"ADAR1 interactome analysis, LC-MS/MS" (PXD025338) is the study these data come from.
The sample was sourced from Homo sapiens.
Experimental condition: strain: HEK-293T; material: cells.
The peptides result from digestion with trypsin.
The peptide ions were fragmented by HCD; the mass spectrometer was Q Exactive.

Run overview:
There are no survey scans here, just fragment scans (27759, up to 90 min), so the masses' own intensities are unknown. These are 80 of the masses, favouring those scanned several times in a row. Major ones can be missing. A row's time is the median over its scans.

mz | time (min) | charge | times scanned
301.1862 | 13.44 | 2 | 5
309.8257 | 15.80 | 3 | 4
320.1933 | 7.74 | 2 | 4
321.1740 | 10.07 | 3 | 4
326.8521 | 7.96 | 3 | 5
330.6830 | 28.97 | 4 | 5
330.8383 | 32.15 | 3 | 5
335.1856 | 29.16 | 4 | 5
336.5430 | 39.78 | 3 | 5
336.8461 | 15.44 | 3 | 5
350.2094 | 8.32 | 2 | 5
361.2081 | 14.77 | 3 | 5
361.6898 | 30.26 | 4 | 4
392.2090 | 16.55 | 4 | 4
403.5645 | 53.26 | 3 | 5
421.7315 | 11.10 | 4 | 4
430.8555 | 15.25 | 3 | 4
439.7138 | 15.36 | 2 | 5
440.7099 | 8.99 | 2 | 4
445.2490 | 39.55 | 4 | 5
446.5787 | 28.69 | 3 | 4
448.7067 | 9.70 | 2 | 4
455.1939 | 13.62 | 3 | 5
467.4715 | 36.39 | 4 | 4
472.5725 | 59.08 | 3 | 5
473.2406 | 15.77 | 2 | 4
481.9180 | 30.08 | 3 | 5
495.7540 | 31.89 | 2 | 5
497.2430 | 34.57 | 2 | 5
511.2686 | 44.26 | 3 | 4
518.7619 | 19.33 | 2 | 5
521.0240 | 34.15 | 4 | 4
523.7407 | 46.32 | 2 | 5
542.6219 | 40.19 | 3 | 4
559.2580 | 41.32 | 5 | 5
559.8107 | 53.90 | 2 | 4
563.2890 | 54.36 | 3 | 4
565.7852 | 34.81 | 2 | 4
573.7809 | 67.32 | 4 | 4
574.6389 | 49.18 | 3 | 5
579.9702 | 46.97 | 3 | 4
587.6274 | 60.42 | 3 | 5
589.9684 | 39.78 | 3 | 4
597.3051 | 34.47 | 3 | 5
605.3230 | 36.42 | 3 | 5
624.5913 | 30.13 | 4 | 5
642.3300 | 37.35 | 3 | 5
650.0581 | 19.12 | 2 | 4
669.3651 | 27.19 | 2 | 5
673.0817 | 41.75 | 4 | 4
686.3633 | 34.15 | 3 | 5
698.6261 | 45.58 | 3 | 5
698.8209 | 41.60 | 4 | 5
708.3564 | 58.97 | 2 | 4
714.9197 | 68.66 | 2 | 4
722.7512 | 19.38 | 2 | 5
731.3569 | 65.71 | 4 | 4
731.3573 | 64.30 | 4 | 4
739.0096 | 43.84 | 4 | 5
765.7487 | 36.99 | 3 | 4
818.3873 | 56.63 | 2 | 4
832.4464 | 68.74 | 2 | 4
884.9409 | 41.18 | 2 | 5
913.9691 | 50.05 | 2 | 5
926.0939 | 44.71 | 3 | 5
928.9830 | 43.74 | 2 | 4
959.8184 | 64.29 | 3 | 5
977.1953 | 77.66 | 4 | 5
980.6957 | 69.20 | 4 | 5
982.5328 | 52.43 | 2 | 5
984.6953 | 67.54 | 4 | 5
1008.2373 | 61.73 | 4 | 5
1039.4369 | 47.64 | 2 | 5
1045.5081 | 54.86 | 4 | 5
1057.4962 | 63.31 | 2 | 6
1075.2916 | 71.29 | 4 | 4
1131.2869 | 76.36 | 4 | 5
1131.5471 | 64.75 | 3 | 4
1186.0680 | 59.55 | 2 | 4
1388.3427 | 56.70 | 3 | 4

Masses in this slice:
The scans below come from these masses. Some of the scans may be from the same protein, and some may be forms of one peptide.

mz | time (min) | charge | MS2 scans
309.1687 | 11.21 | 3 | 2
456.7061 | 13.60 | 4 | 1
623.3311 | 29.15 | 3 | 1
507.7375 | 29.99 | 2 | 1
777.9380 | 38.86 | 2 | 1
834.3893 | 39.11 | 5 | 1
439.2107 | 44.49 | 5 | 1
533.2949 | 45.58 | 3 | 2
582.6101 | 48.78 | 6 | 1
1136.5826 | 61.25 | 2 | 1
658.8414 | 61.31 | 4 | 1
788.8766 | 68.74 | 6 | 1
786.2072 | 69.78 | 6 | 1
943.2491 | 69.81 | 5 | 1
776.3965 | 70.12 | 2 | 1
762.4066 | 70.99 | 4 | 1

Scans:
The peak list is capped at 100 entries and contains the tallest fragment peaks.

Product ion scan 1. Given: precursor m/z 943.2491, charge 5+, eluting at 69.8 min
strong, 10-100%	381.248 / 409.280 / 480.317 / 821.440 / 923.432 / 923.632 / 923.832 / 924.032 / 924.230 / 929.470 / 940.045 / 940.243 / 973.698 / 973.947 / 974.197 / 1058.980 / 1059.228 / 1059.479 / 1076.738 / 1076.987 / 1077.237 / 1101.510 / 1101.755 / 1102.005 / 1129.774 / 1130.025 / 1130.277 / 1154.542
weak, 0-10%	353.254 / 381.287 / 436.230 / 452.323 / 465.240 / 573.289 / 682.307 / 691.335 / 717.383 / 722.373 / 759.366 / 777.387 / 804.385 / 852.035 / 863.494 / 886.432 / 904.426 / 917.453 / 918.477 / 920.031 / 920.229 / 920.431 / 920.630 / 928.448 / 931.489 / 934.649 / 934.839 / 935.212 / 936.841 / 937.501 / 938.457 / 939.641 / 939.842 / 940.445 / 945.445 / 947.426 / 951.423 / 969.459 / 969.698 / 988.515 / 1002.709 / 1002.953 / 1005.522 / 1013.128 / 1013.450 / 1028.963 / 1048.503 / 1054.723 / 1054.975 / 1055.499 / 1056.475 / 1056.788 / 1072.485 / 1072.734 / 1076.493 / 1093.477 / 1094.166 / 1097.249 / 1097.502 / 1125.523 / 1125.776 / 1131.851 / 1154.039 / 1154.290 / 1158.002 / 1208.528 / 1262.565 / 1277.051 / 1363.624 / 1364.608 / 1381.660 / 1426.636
Assignment: VPLVAPEDLRDDIIENAPTTHTEEYSGEEKTWMWWHNFR (confidence 99%)
Peak identities: 381.287 (a4) | 409.280 (b4) | 436.230 (y3) | 452.323 (a5) | 480.317 (b5) | 573.289 (y4) | 682.307 (y9^2+) | 717.383 (b13^2+) | 759.366 (y5) | 821.440 (b8) | 923.432 (y38^5+) | 923.632 (y38^5+ M+1) | 923.832 (y38^5+ M+2) | 924.032 (y38^5+ M+3) | 939.641 (parent-H2O^5+) | 939.842 (parent-NH3^5+) | 940.045 (parent-NH3^5+ M+1) | 940.243 (parent-NH3^5+ M+2) | 940.445 (parent-NH3^5+ M+3) | 945.445 (y6) | 947.426 (y14^2+) | 951.423 (y22^3+) | 969.459 (b26^3+) | 1013.128 (y24^3+) | 1028.963 (y15^2+) | 1076.493 (y7) | 1093.477 (y16^2+) | 1158.002 (y17^2+) | 1208.528 (y18^2+) | 1262.565 (y8) | 1277.051 (y19^2+) | 1363.624 (y9) | 1426.636 (y22^2+)

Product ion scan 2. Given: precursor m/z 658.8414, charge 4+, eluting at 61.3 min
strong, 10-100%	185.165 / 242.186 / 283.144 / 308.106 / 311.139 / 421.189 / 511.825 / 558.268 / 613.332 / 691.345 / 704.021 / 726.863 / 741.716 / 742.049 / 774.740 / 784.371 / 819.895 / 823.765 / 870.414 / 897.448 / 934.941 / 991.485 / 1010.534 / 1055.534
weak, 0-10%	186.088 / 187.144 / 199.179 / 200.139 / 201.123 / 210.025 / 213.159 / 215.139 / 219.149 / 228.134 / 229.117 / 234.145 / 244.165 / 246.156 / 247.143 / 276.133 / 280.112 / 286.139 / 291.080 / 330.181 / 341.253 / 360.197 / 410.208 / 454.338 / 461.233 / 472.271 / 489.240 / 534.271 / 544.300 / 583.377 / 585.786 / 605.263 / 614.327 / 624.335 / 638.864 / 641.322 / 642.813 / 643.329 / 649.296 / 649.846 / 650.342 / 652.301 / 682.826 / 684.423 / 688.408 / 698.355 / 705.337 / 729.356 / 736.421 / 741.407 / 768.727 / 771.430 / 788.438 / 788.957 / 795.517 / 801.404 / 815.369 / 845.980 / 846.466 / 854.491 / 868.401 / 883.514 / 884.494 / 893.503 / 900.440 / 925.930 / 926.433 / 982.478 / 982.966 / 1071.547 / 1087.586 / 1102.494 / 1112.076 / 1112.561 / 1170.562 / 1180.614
Assignment: YFVLKLETADAPARLEYYENAR (confidence 99%)
Peak identities: 185.165 (int(VL-CO)) | 186.088 (int(NA)) | 213.159 (int(VL)) | 219.149 (int(FV-CO)) | 242.186 (int(LK)) | 246.156 (y2) | 247.143 (int(FV)) | 283.144 (a2) | 311.139 (b2) | 341.253 (int(VLK)) | 360.197 (y3) | 410.208 (b3) | 454.338 (int(VLKL)) | 461.233 (y11^3+) | 489.240 (y4) | 642.813 (y10^2+) | 652.301 (y5) | 682.826 (y11-NH3^2+) | 691.345 (y11^2+) | 704.021 (y18^3+) | 726.863 (y12^2+) | 741.716 (y19^3+) | 742.049 (y19^3+ M+1) | 774.740 (y20^3+) | 784.371 (y13^2+) | 788.438 (b14^2+) | 815.369 (y6) | 819.895 (y14^2+) | 823.765 (y21^3+) | 870.414 (y15^2+) | 893.503 (b7) | 925.930 (y16-H2O^2+) | 926.433 (y16-NH3^2+) | 934.941 (y16^2+) | 982.478 (y17-H2O^2+) | 982.966 (y17-NH3^2+) | 991.485 (y17^2+) | 1055.534 (y18^2+) | 1112.076 (y19^2+) | 1180.614 (b10)

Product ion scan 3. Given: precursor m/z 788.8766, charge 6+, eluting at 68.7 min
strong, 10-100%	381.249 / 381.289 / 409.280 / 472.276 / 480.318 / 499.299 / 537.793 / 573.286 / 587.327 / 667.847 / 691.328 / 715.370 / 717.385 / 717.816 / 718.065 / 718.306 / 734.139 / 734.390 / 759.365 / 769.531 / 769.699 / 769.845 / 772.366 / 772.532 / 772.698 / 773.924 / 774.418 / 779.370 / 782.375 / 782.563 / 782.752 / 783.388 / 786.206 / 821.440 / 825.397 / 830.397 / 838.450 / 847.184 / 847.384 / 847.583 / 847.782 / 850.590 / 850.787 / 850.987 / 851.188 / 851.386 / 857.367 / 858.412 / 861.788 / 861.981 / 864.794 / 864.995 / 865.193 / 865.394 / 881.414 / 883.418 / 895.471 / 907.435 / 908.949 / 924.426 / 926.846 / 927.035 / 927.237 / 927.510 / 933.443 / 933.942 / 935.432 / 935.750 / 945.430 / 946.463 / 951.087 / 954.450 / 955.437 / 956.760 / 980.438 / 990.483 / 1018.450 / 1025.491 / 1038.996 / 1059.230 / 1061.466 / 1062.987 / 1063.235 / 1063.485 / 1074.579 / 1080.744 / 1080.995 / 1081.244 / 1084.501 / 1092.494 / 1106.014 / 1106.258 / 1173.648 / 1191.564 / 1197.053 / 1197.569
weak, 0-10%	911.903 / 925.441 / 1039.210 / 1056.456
Relative to scan 1, the neutral mass is about 16.01 Da heavier. Recurring here: scan 1's b4, b5, b8, b13^2+, y4, y5 and y6. Shifted by that mass, divided by the ion's charge: that scan's y7 to 1092.494, y14^2+ to 955.437, y22^3+ to 956.760, y24^3+ to 1018.450.
Assignment: VPLVAPEDLRDDIIENAPTTHTEEYSGEEKTWM(+15.99)WWHNFR (confidence 90%)
Peak identities: 381.289 (a4) | 409.280 (b4) | 480.318 (b5) | 573.286 (y4) | 717.385 (b13^2+) | 759.365 (y5) | 772.366 (y38^6+) | 772.532 (y38^6+ M+1) | 772.698 (y38^6+ M+2) | 773.924 (b14^2+) | 774.418 (b14^2+ M+1) | 821.440 (b8) | 838.450 (b15^2+) | 895.471 (b16^2+) | 911.903 (y13^2+) | 945.430 (y6) | 955.437 (y14^2+) | 956.760 (y22^3+) | 980.438 (y23^3+) | 1018.450 (y24^3+) | 1061.466 (y25^3+) | 1092.494 (y7)

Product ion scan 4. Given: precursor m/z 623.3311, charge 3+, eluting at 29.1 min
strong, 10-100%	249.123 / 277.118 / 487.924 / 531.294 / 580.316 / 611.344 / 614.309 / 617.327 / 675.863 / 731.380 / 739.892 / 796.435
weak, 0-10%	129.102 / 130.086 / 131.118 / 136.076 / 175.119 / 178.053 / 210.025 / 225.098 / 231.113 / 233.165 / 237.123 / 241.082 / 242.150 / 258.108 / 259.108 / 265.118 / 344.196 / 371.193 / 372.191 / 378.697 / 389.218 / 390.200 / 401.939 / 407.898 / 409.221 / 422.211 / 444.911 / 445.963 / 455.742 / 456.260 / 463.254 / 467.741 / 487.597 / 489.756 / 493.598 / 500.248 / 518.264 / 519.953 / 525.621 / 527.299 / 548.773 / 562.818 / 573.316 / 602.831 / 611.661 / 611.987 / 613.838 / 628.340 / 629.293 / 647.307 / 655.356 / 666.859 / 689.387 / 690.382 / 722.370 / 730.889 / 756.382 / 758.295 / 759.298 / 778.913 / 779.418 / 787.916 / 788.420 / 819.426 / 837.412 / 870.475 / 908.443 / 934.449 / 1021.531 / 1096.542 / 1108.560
Assignment: EFIQEPAKNRPGPQTR (confidence 99%)
Peak identities: 175.119 (y1) | 242.150 (int(IQ)) | 249.123 (a2) | 258.108 (int(QE)) | 259.108 (b2-H2O) | 277.118 (b2) | 371.193 (int(IQE)) | 372.191 (b3-H2O) | 389.218 (int(FIQ)) | 390.200 (b3) | 463.254 (y8^2+) | 493.598 (y13^3+) | 500.248 (b4-H2O) | 518.264 (b4) | 527.299 (y9^2+) | 531.294 (y14^3+) | 562.818 (y10^2+) | 580.316 (y15^3+) | 602.831 (y11-NH3^2+) | 611.344 (y11^2+) | 617.327 (parent-H2O^3+) | 629.293 (b5-H2O) | 647.307 (b5) | 655.356 (y6) | 666.859 (y12-H2O^2+) | 675.863 (y12^2+) | 730.889 (y13-H2O^2+) | 731.380 (y13-NH3^2+) | 739.892 (y13^2+) | 787.916 (b14-H2O^2+) | 788.420 (b14-H2O^2+ M+1) | 796.435 (y14^2+)

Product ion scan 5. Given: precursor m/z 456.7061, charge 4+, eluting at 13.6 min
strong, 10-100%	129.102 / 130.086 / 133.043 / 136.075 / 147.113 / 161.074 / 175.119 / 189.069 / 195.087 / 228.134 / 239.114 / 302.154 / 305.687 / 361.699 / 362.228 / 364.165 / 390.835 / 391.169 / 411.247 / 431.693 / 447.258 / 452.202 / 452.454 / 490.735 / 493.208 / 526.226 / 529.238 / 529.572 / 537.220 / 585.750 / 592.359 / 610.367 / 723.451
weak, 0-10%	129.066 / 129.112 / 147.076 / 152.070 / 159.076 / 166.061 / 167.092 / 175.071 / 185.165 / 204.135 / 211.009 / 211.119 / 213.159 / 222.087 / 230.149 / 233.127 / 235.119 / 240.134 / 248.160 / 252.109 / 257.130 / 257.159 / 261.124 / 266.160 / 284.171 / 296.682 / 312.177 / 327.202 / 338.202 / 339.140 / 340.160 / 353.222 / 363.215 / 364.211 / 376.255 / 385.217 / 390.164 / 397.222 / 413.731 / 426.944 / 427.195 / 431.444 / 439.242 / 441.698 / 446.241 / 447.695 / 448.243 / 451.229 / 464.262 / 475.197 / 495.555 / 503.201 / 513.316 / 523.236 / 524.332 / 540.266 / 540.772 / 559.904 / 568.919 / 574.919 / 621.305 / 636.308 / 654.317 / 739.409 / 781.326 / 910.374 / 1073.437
Assignment: THTGEKPYEC(+57.02)KEC(+57.02)GK (confidence 99%)
Peak identities: 129.102 (y1-H2O) | 130.086 (y1-NH3) | 133.043 (imm. C(cam)) | 136.075 (imm. Y) | 147.113 (y1) | 204.135 (y2) | 211.119 (a2) | 239.114 (b2) | 302.154 (y5-H2O^2+) | 340.160 (b3) | 364.165 (y3) | 390.164 (int(PYE)) | 390.835 (y9^3+) | 391.169 (y6^2+) | 431.444 (y14^4+) | 431.693 (y14^4+ M+1) | 452.202 (parent-H2O^4+) | 452.454 (parent-NH3^4+) | 475.197 (y4-H2O) | 493.208 (y4) | 495.555 (y12^3+) | 526.226 (b5) | 529.238 (y13^3+) | 529.572 (y13^3+ M+1) | 537.220 (y8^2+) | 559.904 (b14^3+) | 574.919 (y14^3+) | 585.750 (y9^2+) | 621.305 (y5) | 636.308 (b6-H2O) | 654.317 (b6) | 781.326 (y6) | 910.374 (y7) | 1073.437 (y8)

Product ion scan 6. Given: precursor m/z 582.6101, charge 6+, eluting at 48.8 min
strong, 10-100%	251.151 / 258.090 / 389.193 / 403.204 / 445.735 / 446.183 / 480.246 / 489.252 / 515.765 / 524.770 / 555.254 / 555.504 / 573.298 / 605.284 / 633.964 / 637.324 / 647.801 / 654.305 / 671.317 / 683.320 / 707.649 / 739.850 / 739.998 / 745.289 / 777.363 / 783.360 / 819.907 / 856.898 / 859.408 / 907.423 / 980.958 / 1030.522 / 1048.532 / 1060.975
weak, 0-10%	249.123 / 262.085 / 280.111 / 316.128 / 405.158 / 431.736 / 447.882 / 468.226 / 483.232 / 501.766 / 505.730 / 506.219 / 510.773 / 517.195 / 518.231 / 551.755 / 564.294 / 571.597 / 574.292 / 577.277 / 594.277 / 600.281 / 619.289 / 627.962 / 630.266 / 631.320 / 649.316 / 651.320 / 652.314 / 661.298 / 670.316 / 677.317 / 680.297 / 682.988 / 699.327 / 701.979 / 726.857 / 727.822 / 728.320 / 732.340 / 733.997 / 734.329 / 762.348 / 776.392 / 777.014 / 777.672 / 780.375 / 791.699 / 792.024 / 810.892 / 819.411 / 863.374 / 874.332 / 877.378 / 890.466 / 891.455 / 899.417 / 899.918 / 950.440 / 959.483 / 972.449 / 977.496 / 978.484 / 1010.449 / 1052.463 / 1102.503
Assignment: LHNFHQLSAPQPC(+57.02)FTFSHPNRDPMIDNNR (confidence 99%)
Peak identities: 249.123 (int(FT)) | 251.151 (b2) | 258.090 (int(PC(+57.02))) | 389.193 (b6^2+) | 403.204 (y3) | 405.158 (int(PC(+57.02)F)) | 445.735 (b7^2+) | 447.882 (y11^3+) | 480.246 (b8-H2O^2+) | 483.232 (int(PNRD)) | 489.252 (b8^2+) | 515.765 (b9-H2O^2+) | 518.231 (y4) | 524.770 (b9^2+) | 564.294 (b10-H2O^2+) | 571.597 (y14^3+) | 573.298 (b10^2+) | 605.284 (y15^3+) | 630.266 (int(PQPC(+57.02)F)) | 631.320 (y5) | 637.324 (b11^2+) | 649.316 (b5) | 654.305 (y16^3+) | 671.317 (y11^2+) | 707.649 (y17^3+) | 739.850 (y12^2+) | 739.998 (y18^3+) | 762.348 (y6) | 783.360 (y13^2+) | 856.898 (y14^2+) | 859.408 (y7) | 890.466 (b7) | 907.423 (y15^2+) | 959.483 (b8-H2O) | 972.449 (y16-NH3^2+) | 977.496 (b8) | 980.958 (y16^2+) | 1030.522 (b9-H2O) | 1048.532 (b9) | 1052.463 (y17-NH3^2+) | 1060.975 (y17^2+)

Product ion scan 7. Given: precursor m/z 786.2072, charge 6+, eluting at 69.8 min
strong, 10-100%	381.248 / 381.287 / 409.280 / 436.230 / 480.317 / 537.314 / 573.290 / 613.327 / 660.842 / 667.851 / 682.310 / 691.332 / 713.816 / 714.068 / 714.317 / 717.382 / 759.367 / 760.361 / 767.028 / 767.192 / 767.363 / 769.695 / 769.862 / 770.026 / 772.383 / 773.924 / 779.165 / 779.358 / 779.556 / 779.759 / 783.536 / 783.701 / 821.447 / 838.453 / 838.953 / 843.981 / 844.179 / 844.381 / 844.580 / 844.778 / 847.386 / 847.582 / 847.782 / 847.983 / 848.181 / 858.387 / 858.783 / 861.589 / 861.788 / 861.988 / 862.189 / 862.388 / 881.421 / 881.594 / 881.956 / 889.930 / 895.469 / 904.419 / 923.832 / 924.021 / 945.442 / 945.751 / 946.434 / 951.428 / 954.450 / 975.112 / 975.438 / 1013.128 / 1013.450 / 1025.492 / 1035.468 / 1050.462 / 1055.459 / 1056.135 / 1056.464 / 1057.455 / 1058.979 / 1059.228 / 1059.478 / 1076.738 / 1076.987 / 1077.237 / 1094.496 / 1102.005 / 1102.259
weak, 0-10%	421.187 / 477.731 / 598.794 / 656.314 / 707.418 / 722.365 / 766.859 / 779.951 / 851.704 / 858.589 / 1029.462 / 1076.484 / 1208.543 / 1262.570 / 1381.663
Same neutral mass as scan 1, in a different charge state and at about the same time. Shared peaks include that scan's y5, y6, y7, y8, y9^2+, y18^2+, y22^3+ and y24^3+.
Assignment: VPLVAPEDLRDDIIENAPTTHTEEYSGEEKTWMWWHNFR (confidence 90%)
Peak identities: 381.248 (int(PLVA)) | 381.287 (a4) | 409.280 (b4) | 436.230 (y3) | 480.317 (b5) | 537.314 (b10-NH3^2+) | 573.290 (y4) | 660.842 (b12^2+) | 682.310 (y9^2+) | 717.382 (b13^2+) | 759.367 (y5) | 769.695 (y38^6+) | 769.862 (y38^6+ M+1) | 770.026 (y38^6+ M+2) | 773.924 (b14^2+) | 821.447 (b8) | 838.453 (b15^2+) | 838.953 (b15^2+ M+1) | 851.704 (y19^3+) | 895.469 (b16^2+) | 945.442 (y6) | 951.428 (y22^3+) | 975.112 (y23^3+) | 975.438 (y23^3+ M+1) | 1013.128 (y24^3+) | 1056.135 (y25^3+) | 1056.464 (y25^3+ M+1) | 1059.478 (y7-NH3) | 1076.484 (y7) | 1208.543 (y18^2+) | 1262.570 (y8)

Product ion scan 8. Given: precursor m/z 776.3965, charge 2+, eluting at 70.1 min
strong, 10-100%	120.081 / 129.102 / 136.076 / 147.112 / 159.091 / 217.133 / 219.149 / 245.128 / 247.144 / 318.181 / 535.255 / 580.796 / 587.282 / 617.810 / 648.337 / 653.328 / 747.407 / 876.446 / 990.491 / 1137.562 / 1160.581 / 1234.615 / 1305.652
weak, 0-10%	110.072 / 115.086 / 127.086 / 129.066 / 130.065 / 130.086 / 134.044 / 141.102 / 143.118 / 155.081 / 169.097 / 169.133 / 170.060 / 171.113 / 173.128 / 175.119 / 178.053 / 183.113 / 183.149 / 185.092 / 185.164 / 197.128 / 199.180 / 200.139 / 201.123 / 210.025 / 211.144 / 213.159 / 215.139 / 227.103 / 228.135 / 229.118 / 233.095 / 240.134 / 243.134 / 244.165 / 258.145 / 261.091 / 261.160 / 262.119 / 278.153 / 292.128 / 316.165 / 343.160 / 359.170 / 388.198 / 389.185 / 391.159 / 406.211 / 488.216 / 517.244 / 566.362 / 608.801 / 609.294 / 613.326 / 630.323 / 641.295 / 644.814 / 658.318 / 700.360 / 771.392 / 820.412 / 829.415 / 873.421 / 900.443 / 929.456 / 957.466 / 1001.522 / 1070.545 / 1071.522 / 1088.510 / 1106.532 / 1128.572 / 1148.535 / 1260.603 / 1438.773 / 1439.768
Assignment: FVAPFNEVIEQMK (confidence 99%)
Peak identities: 120.081 (imm. F) | 129.102 (y1-H2O) | 130.086 (y1-NH3) | 141.102 (int(AP-CO)) | 143.118 (int(VA-CO)) | 147.112 (y1) | 169.097 (int(AP)) | 171.113 (int(VA)) | 185.164 (int(VI-CO)) | 201.123 (int(EV-CO)) | 213.159 (int(VI)) | 215.139 (int(IE-CO)) | 217.133 (int(PF-CO)) | 219.149 (a2) | 229.118 (int(EV)) | 243.134 (int(IE)) | 245.128 (int(PF)) | 247.144 (b2) | 262.119 (int(FN)) | 278.153 (y2) | 316.165 (int(APF)) | 318.181 (b3) | 343.160 (int(NEV)) | 359.170 (int(PFN)) | 388.198 (y3-H2O) | 389.185 (y3-NH3) | 391.159 (int(FNE)) | 406.211 (y3) | 488.216 (int(PFNE)) | 517.244 (y4-H2O) | 535.255 (y4) | 587.282 (int(PFNEV)) | 608.801 (y10-H2O^2+) | 609.294 (y10-NH3^2+) | 617.810 (y10^2+) | 630.323 (y5-H2O) | 644.814 (y11-NH3^2+) | 648.337 (y5) | 653.328 (y11^2+) | 747.407 (y6) | 876.446 (y7) | 990.491 (y8) | 1128.572 (b10-H2O) | 1137.562 (y9) | 1234.615 (y10) | 1305.652 (y11)

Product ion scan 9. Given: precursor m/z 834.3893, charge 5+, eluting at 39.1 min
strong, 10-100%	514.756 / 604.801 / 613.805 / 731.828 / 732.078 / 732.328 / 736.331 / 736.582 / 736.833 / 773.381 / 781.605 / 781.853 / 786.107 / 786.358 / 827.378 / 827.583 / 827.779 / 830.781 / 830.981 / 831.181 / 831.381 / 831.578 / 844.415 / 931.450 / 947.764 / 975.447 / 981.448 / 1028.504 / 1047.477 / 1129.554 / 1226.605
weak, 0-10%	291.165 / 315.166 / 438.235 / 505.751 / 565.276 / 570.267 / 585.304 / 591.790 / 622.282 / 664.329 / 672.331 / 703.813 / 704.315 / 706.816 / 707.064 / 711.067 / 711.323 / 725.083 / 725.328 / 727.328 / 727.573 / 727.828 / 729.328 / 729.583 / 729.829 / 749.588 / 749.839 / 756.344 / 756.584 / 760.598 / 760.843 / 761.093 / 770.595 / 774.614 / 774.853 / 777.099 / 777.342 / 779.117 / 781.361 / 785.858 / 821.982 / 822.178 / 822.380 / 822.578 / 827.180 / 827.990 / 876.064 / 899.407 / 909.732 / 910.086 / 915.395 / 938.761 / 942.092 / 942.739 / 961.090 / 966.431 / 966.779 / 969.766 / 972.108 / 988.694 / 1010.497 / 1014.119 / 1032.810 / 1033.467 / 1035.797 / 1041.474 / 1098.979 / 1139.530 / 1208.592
Assignment: no reliable match

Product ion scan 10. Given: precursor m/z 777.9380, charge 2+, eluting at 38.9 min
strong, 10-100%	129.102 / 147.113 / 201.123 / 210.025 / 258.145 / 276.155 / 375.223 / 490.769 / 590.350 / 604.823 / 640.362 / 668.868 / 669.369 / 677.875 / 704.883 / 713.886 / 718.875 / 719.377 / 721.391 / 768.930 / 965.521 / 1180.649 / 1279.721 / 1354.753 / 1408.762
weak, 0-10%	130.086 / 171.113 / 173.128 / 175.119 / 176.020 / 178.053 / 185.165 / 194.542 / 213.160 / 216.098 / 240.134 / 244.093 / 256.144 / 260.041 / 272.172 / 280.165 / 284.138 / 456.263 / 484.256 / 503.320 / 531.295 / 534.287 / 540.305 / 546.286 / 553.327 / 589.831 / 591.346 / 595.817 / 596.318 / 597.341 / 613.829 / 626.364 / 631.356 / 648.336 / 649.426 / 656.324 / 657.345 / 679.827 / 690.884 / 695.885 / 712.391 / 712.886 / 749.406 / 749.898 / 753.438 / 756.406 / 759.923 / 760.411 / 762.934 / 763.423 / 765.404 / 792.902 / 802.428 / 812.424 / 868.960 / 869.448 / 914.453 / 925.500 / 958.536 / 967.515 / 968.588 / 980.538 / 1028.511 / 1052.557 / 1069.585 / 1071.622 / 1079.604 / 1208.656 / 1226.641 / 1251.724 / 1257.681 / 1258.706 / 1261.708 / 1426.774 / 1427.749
Assignment: LSPWIRPDSKVEK (confidence 99%)
Peak identities: 129.102 (y1-H2O) | 130.086 (y1-NH3) | 147.113 (y1) | 173.128 (a2) | 201.123 (b2) | 256.144 (int(PW-CO)) | 258.145 (y2-H2O) | 276.155 (y2) | 280.165 (b3-H2O) | 284.138 (int(PW)) | 375.223 (y3) | 456.263 (a4) | 484.256 (b4) | 503.320 (y4) | 553.327 (int(PWIR)) | 590.350 (y5) | 597.341 (b5) | 631.356 (b11-H2O^2+) | 640.362 (b11^2+) | 656.324 (int(PDSKVE)) | 668.868 (y11-H2O^2+) | 669.369 (y11-NH3^2+) | 677.875 (y11^2+) | 695.885 (b12-H2O^2+) | 704.883 (b12^2+) | 712.391 (y12-H2O^2+) | 712.886 (y12-NH3^2+) | 721.391 (y12^2+) | 753.438 (b6) | 765.404 (int(PWIRPD)) | 768.930 (parent-H2O^2+) | 802.428 (y7) | 958.536 (y8) | 965.521 (b8) | 1052.557 (b9) | 1071.622 (y9) | 1180.649 (b10) | 1251.724 (a11) | 1257.681 (y10) | 1261.708 (b11-H2O) | 1279.721 (b11) | 1354.753 (y11) | 1408.762 (b12)

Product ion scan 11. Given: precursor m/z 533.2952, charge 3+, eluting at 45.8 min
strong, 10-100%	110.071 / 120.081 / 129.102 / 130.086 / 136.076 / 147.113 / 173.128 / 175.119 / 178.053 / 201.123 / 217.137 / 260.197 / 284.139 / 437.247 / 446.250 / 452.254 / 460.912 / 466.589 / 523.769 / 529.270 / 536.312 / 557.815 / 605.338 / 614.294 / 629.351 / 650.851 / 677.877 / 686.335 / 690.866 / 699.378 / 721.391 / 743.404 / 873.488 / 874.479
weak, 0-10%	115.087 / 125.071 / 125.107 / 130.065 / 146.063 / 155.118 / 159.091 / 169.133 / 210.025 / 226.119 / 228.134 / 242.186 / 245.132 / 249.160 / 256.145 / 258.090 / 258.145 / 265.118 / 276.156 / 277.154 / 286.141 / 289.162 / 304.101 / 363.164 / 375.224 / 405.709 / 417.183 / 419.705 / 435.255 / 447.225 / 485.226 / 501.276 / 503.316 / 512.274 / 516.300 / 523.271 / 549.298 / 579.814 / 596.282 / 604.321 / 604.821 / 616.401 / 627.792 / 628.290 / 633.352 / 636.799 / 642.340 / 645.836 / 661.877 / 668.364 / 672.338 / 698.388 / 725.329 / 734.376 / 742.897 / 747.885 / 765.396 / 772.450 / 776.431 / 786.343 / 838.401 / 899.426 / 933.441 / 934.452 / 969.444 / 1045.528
Relative to scan 10, this peptide measures about 43.00 Da heavier. Shared peaks include that scan's b2, y1, y2 and y3. Moved by the same mass, divided by the ion's charge: that scan's y5 to 633.352, y11^2+ to 699.378, y12^2+ to 742.897.
Assignment: LSPWIRPDSK(+43.01)VEK (confidence 75%)
Peak identities: 129.102 (y1-H2O) | 130.086 (y1-NH3) | 147.113 (y1) | 159.091 (imm. W) | 173.128 (a2) | 201.123 (b2) | 258.145 (y2-H2O) | 276.156 (y2) | 375.224 (y3) | 466.589 (y11^3+) | 501.276 (y8^2+) | 549.298 (y9-NH3^2+) | 557.815 (y9^2+) | 633.352 (y5) | 642.340 (y10-NH3^2+) | 650.851 (y10^2+) | 690.866 (y11-NH3^2+) | 699.378 (y11^2+) | 734.376 (y12-NH3^2+) | 742.897 (y12^2+) | 743.404 (y12^2+ M+1)

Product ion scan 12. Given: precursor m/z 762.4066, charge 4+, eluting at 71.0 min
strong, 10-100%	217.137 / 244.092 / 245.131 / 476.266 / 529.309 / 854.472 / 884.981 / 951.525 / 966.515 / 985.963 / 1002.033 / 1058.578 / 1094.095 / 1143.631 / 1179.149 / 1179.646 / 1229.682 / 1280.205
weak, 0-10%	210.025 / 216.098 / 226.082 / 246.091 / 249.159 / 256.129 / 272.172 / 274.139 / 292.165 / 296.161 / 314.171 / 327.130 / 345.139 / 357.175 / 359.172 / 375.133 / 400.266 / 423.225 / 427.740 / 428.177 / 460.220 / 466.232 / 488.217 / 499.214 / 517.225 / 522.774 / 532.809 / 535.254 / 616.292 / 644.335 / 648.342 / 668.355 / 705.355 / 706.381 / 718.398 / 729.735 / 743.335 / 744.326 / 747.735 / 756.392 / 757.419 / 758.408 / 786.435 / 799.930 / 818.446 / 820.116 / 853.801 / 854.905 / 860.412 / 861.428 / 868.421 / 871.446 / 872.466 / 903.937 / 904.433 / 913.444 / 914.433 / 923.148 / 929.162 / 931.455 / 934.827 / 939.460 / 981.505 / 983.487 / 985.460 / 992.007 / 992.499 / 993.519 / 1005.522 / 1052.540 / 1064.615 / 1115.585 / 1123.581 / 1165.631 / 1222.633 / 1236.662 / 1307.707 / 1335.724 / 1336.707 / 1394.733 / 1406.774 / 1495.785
Assignment: LMNETTAVALAYGIYKQDLPPLDEKPR (confidence 99%)
Peak identities: 216.098 (int(NE-CO)) | 217.137 (a2) | 226.082 (int(NE-H2O)) | 244.092 (int(NE)) | 245.131 (b2) | 246.091 (int(MN)) | 256.129 (int(TTA-H2O)) | 272.172 (y2) | 274.139 (int(TTA)) | 292.165 (int(YK)) | 327.130 (int(NET-H2O)) | 345.139 (int(NET)) | 357.175 (int(QDL)) | 359.172 (b3) | 375.133 (int(MNE)) | 400.266 (y3) | 423.225 (int(DLPP)) | 427.740 (y7^2+) | 460.220 (a4) | 476.266 (y8^2+) | 488.217 (b4) | 529.309 (y4) | 532.809 (y9^2+) | 535.254 (int(YKQD)) | 644.335 (y5) | 668.355 (y17^3+) | 718.398 (y12^2+) | 729.735 (y19^3+) | 743.335 (b7-H2O) | 744.326 (b7-NH3) | 757.419 (y6) | 786.435 (y21^3+) | 799.930 (y13^2+) | 820.116 (y22^3+) | 853.801 (y23^3+) | 854.472 (y7) | 860.412 (b8) | 884.981 (y15^2+) | 913.444 (b9-H2O) | 914.433 (b9-NH3) | 931.455 (b9) | 934.827 (y25^3+) | 951.525 (y8) | 966.515 (y16^2+) | 983.487 (b18-NH3^2+) | 992.007 (b18^2+) | 993.519 (y17-NH3^2+) | 1002.033 (y17^2+) | 1058.578 (y18^2+) | 1064.615 (y9) | 1094.095 (y19^2+) | 1115.585 (b11) | 1143.631 (y20^2+) | 1179.149 (y21^2+) | 1179.646 (y10) | 1229.682 (y22^2+) | 1280.205 (y23^2+) | 1307.707 (y11) | 1335.724 (y24-H2O^2+)

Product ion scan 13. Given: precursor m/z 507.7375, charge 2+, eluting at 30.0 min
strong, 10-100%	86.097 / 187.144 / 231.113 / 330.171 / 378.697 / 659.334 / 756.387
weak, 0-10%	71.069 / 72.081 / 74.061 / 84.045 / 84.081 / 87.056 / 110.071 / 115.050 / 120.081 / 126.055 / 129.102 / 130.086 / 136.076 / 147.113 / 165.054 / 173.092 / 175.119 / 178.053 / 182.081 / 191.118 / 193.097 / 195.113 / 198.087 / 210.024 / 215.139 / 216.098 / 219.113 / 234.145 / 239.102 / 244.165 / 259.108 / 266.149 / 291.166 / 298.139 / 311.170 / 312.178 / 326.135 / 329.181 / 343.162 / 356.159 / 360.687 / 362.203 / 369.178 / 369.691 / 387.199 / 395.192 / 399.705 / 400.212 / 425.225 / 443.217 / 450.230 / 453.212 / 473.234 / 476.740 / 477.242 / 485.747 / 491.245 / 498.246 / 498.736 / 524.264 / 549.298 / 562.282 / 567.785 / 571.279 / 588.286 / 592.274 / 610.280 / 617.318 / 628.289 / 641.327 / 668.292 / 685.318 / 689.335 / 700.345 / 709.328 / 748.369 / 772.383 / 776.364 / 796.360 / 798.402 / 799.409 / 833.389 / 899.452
Assignment: AFSC(+57.02)SSSIR (confidence 85%)
Peak identities: 86.097 (imm. L/I) | 120.081 (imm. F) | 175.119 (y1) | 191.118 (a2) | 219.113 (b2) | 266.149 (y5-H2O^2+) | 498.736 (parent-H2O^2+) | 549.298 (y5) | 709.328 (y6) | 796.360 (y7)

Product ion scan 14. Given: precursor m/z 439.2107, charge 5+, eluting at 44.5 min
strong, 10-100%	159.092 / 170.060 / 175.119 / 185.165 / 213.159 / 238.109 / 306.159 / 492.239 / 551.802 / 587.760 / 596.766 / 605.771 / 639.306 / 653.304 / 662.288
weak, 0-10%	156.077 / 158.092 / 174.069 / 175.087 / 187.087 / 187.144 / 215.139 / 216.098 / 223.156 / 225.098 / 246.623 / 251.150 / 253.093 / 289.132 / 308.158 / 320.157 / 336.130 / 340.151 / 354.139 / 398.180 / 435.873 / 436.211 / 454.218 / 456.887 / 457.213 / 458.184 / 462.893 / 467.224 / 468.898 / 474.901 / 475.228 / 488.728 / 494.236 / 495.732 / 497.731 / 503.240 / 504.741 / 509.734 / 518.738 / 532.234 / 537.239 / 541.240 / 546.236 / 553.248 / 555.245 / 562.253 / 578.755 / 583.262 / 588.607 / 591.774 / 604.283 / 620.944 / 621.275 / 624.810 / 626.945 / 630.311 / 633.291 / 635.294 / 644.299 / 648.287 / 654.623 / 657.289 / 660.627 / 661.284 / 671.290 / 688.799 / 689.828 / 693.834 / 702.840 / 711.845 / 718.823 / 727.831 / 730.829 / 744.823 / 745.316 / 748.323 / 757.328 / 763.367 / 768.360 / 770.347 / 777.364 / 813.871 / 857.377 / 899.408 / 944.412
Assignment: VLTN(+0.98)HIHTGHHSSMFWMR (confidence 95%)
Peak identities: 158.092 (y1-NH3) | 159.092 (imm. W) | 175.119 (y1) | 185.165 (a2) | 187.144 (int(LT-CO)) | 213.159 (b2) | 215.139 (int(LT)) | 223.156 (int(HI-CO)) | 225.098 (int(HS)) | 238.109 (y3-NH3^2+) | 246.623 (y3^2+) | 251.150 (int(HI)) | 253.093 (int(N(+0.98)H)) | 289.132 (y2-NH3) | 306.159 (y2) | 320.157 (y4^2+) | 336.130 (int(TN(+0.98)H-H2O)) | 354.139 (int(TN(+0.98)H)) | 467.224 (int(LTN(+0.98)H)) | 474.901 (b13^3+) | 492.239 (y3) | 532.234 (y8-H2O^2+) | 541.240 (y8^2+) | 588.607 (y14^3+) | 624.810 (b11^2+) | 626.945 (y15^3+) | 639.306 (y4) | 660.627 (y16^3+) | 688.799 (y11^2+) | 702.840 (b13-H2O^2+) | 711.845 (b13^2+) | 748.323 (y12-H2O^2+) | 757.328 (y12^2+) | 768.360 (b14-H2O^2+) | 770.347 (y5) | 777.364 (b14^2+) | 813.871 (y13^2+) | 857.377 (y6) | 944.412 (y7)

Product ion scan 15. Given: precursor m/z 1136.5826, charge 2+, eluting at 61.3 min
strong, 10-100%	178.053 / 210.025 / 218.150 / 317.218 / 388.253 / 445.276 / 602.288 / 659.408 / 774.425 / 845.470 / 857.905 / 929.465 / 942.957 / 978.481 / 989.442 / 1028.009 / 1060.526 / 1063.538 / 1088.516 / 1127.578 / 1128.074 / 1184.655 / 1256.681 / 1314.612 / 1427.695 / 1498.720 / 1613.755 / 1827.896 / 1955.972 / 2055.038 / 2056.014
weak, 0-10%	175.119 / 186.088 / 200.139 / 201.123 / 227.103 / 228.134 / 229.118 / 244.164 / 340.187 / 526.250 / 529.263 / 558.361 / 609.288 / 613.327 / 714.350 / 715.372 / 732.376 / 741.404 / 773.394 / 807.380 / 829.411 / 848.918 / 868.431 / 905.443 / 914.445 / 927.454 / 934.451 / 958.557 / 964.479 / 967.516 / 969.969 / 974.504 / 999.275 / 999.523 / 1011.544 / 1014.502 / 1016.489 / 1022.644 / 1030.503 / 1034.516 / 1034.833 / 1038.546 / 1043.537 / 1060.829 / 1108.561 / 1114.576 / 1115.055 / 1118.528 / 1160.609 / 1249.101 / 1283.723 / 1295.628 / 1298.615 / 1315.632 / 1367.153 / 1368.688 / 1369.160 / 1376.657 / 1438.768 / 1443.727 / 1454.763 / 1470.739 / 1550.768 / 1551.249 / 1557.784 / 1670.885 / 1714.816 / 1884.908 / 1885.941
Assignment: VSSGRDLNC(+57.02)VPEIADTLGAVAK (confidence 99%)
Peak identities: 200.139 (y2-H2O) | 201.123 (y2-NH3) | 218.150 (y2) | 227.103 (int(PE)) | 228.134 (int(LN)) | 229.118 (int(DL)) | 317.218 (y3) | 340.187 (int(PEI)) | 388.253 (y4) | 445.276 (y5) | 526.250 (int(PEIAD)) | 558.361 (y6) | 602.288 (b6) | 659.408 (y7) | 714.350 (b13^2+) | 715.372 (b7) | 774.425 (y8) | 807.380 (b15^2+) | 829.411 (b8) | 845.470 (y9) | 857.905 (b16^2+) | 905.443 (b17-H2O^2+) | 914.445 (b17^2+) | 934.451 (b18-NH3^2+) | 942.957 (b18^2+) | 958.557 (y10) | 969.969 (b19-NH3^2+) | 978.481 (b19^2+) | 989.442 (b9) | 1028.009 (b20^2+) | 1034.516 (y20-H2O^2+) | 1043.537 (y20^2+) | 1060.526 (a10) | 1063.538 (b21^2+) | 1088.516 (b10) | 1127.578 (parent-H2O^2+) | 1128.074 (parent-NH3^2+) | 1184.655 (y12) | 1283.723 (y13) | 1314.612 (b12) | 1427.695 (b13) | 1443.727 (y14) | 1470.739 (a14) | 1498.720 (b14) | 1557.784 (y15) | 1613.755 (b15) | 1670.885 (y16) | 1714.816 (b16) | 1827.896 (b17) | 1884.908 (b18) | 1955.972 (b19) | 2055.038 (b20)

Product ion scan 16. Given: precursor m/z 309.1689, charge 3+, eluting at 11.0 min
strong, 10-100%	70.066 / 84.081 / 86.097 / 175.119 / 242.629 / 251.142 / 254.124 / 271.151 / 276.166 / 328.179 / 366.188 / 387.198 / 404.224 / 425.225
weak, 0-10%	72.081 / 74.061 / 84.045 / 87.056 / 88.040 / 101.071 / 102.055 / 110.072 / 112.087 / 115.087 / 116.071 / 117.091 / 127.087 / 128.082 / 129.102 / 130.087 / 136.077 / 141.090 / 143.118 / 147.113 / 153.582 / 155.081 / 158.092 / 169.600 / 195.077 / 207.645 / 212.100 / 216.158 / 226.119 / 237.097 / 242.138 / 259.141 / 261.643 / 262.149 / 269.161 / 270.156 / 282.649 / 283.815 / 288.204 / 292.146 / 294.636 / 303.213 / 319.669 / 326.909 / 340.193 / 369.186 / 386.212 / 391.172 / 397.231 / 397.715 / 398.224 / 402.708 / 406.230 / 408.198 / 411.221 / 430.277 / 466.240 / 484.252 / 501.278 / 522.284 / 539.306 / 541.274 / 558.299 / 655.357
Assignment: NRPGPQTR (confidence 99%)
Peak identities: 70.066 (imm. P) | 74.061 (imm. T) | 84.045 (imm. Q-NH3) | 87.056 (a1) | 101.071 (imm. Q) | 112.087 (imm. R-NH3) | 127.087 (int(PG-CO)) | 155.081 (int(PG)) | 158.092 (y1-NH3) | 175.119 (y1) | 226.119 (int(PQ)) | 242.138 (y4-H2O^2+) | 242.629 (y4-NH3^2+) | 251.142 (y4^2+) | 254.124 (b2-NH3) | 259.141 (y2-NH3) | 261.643 (b5^2+) | 271.151 (b2) | 276.166 (y2) | 319.669 (y6-NH3^2+) | 328.179 (y6^2+) | 386.212 (y3-H2O) | 387.198 (y3-NH3) | 397.231 (a4) | 397.715 (y7-NH3^2+) | 404.224 (y3) | 406.230 (y7^2+) | 408.198 (b4-NH3) | 425.225 (b4) | 484.252 (y4-NH3) | 501.278 (y4) | 541.274 (y5-NH3) | 558.299 (y5) | 655.357 (y6)

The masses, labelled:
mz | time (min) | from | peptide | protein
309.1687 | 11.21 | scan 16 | NRPGPQTR | PRMT5
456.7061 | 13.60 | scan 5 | THTGEKPYEC(+57.02)KEC(+57.02)GK | ZNF791 (or a close relative)
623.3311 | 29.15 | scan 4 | EFIQEPAKNRPGPQTR | PRMT5
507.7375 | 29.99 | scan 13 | AFSC(+57.02)SSSIR | ZNF791 (or a close relative)
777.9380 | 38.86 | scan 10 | LSPWIRPDSKVEK | PRMT5
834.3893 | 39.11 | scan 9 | unassigned | -
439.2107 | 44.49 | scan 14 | VLTN(+0.98)HIHTGHHSSMFWMR | PRMT5
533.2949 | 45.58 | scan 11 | LSPWIRPDSK(+43.01)VEK (uncertain) | PRMT5, if the peptide is right
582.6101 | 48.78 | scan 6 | LHNFHQLSAPQPC(+57.02)FTFSHPNRDPMIDNNR | PRMT5
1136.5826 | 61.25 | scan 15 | VSSGRDLNC(+57.02)VPEIADTLGAVAK | PRMT5
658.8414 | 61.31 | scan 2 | YFVLKLETADAPARLEYYENAR | IRS4
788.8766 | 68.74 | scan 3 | VPLVAPEDLRDDIIENAPTTHTEEYSGEEKTWM(+15.99)WWHNFR | PRMT5
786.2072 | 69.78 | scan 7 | VPLVAPEDLRDDIIENAPTTHTEEYSGEEKTWMWWHNFR | PRMT5
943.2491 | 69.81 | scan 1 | VPLVAPEDLRDDIIENAPTTHTEEYSGEEKTWMWWHNFR | PRMT5
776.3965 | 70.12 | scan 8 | FVAPFNEVIEQMK | BRAP
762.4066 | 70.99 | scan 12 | LMNETTAVALAYGIYKQDLPPLDEKPR | HSPA4L

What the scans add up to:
- Scans 1, 3, 4, 6, 7, 10, 14, 15 and 16: 7 peptides of Protein arginine N-methyltransferase 5 (PRMT5, O14744). These scans cover residues 14-35, 53-68, 86-98, 137-193 and 506-534 of its 637 residues. Scan 11 may belong here too.
- Scans 5 and 13: 2 peptides of Zinc finger protein 791 (ZNF791, Q3KP31). These scans cover residues 224-232 and 489-503 of its 576 residues. Each could also come from a close relative.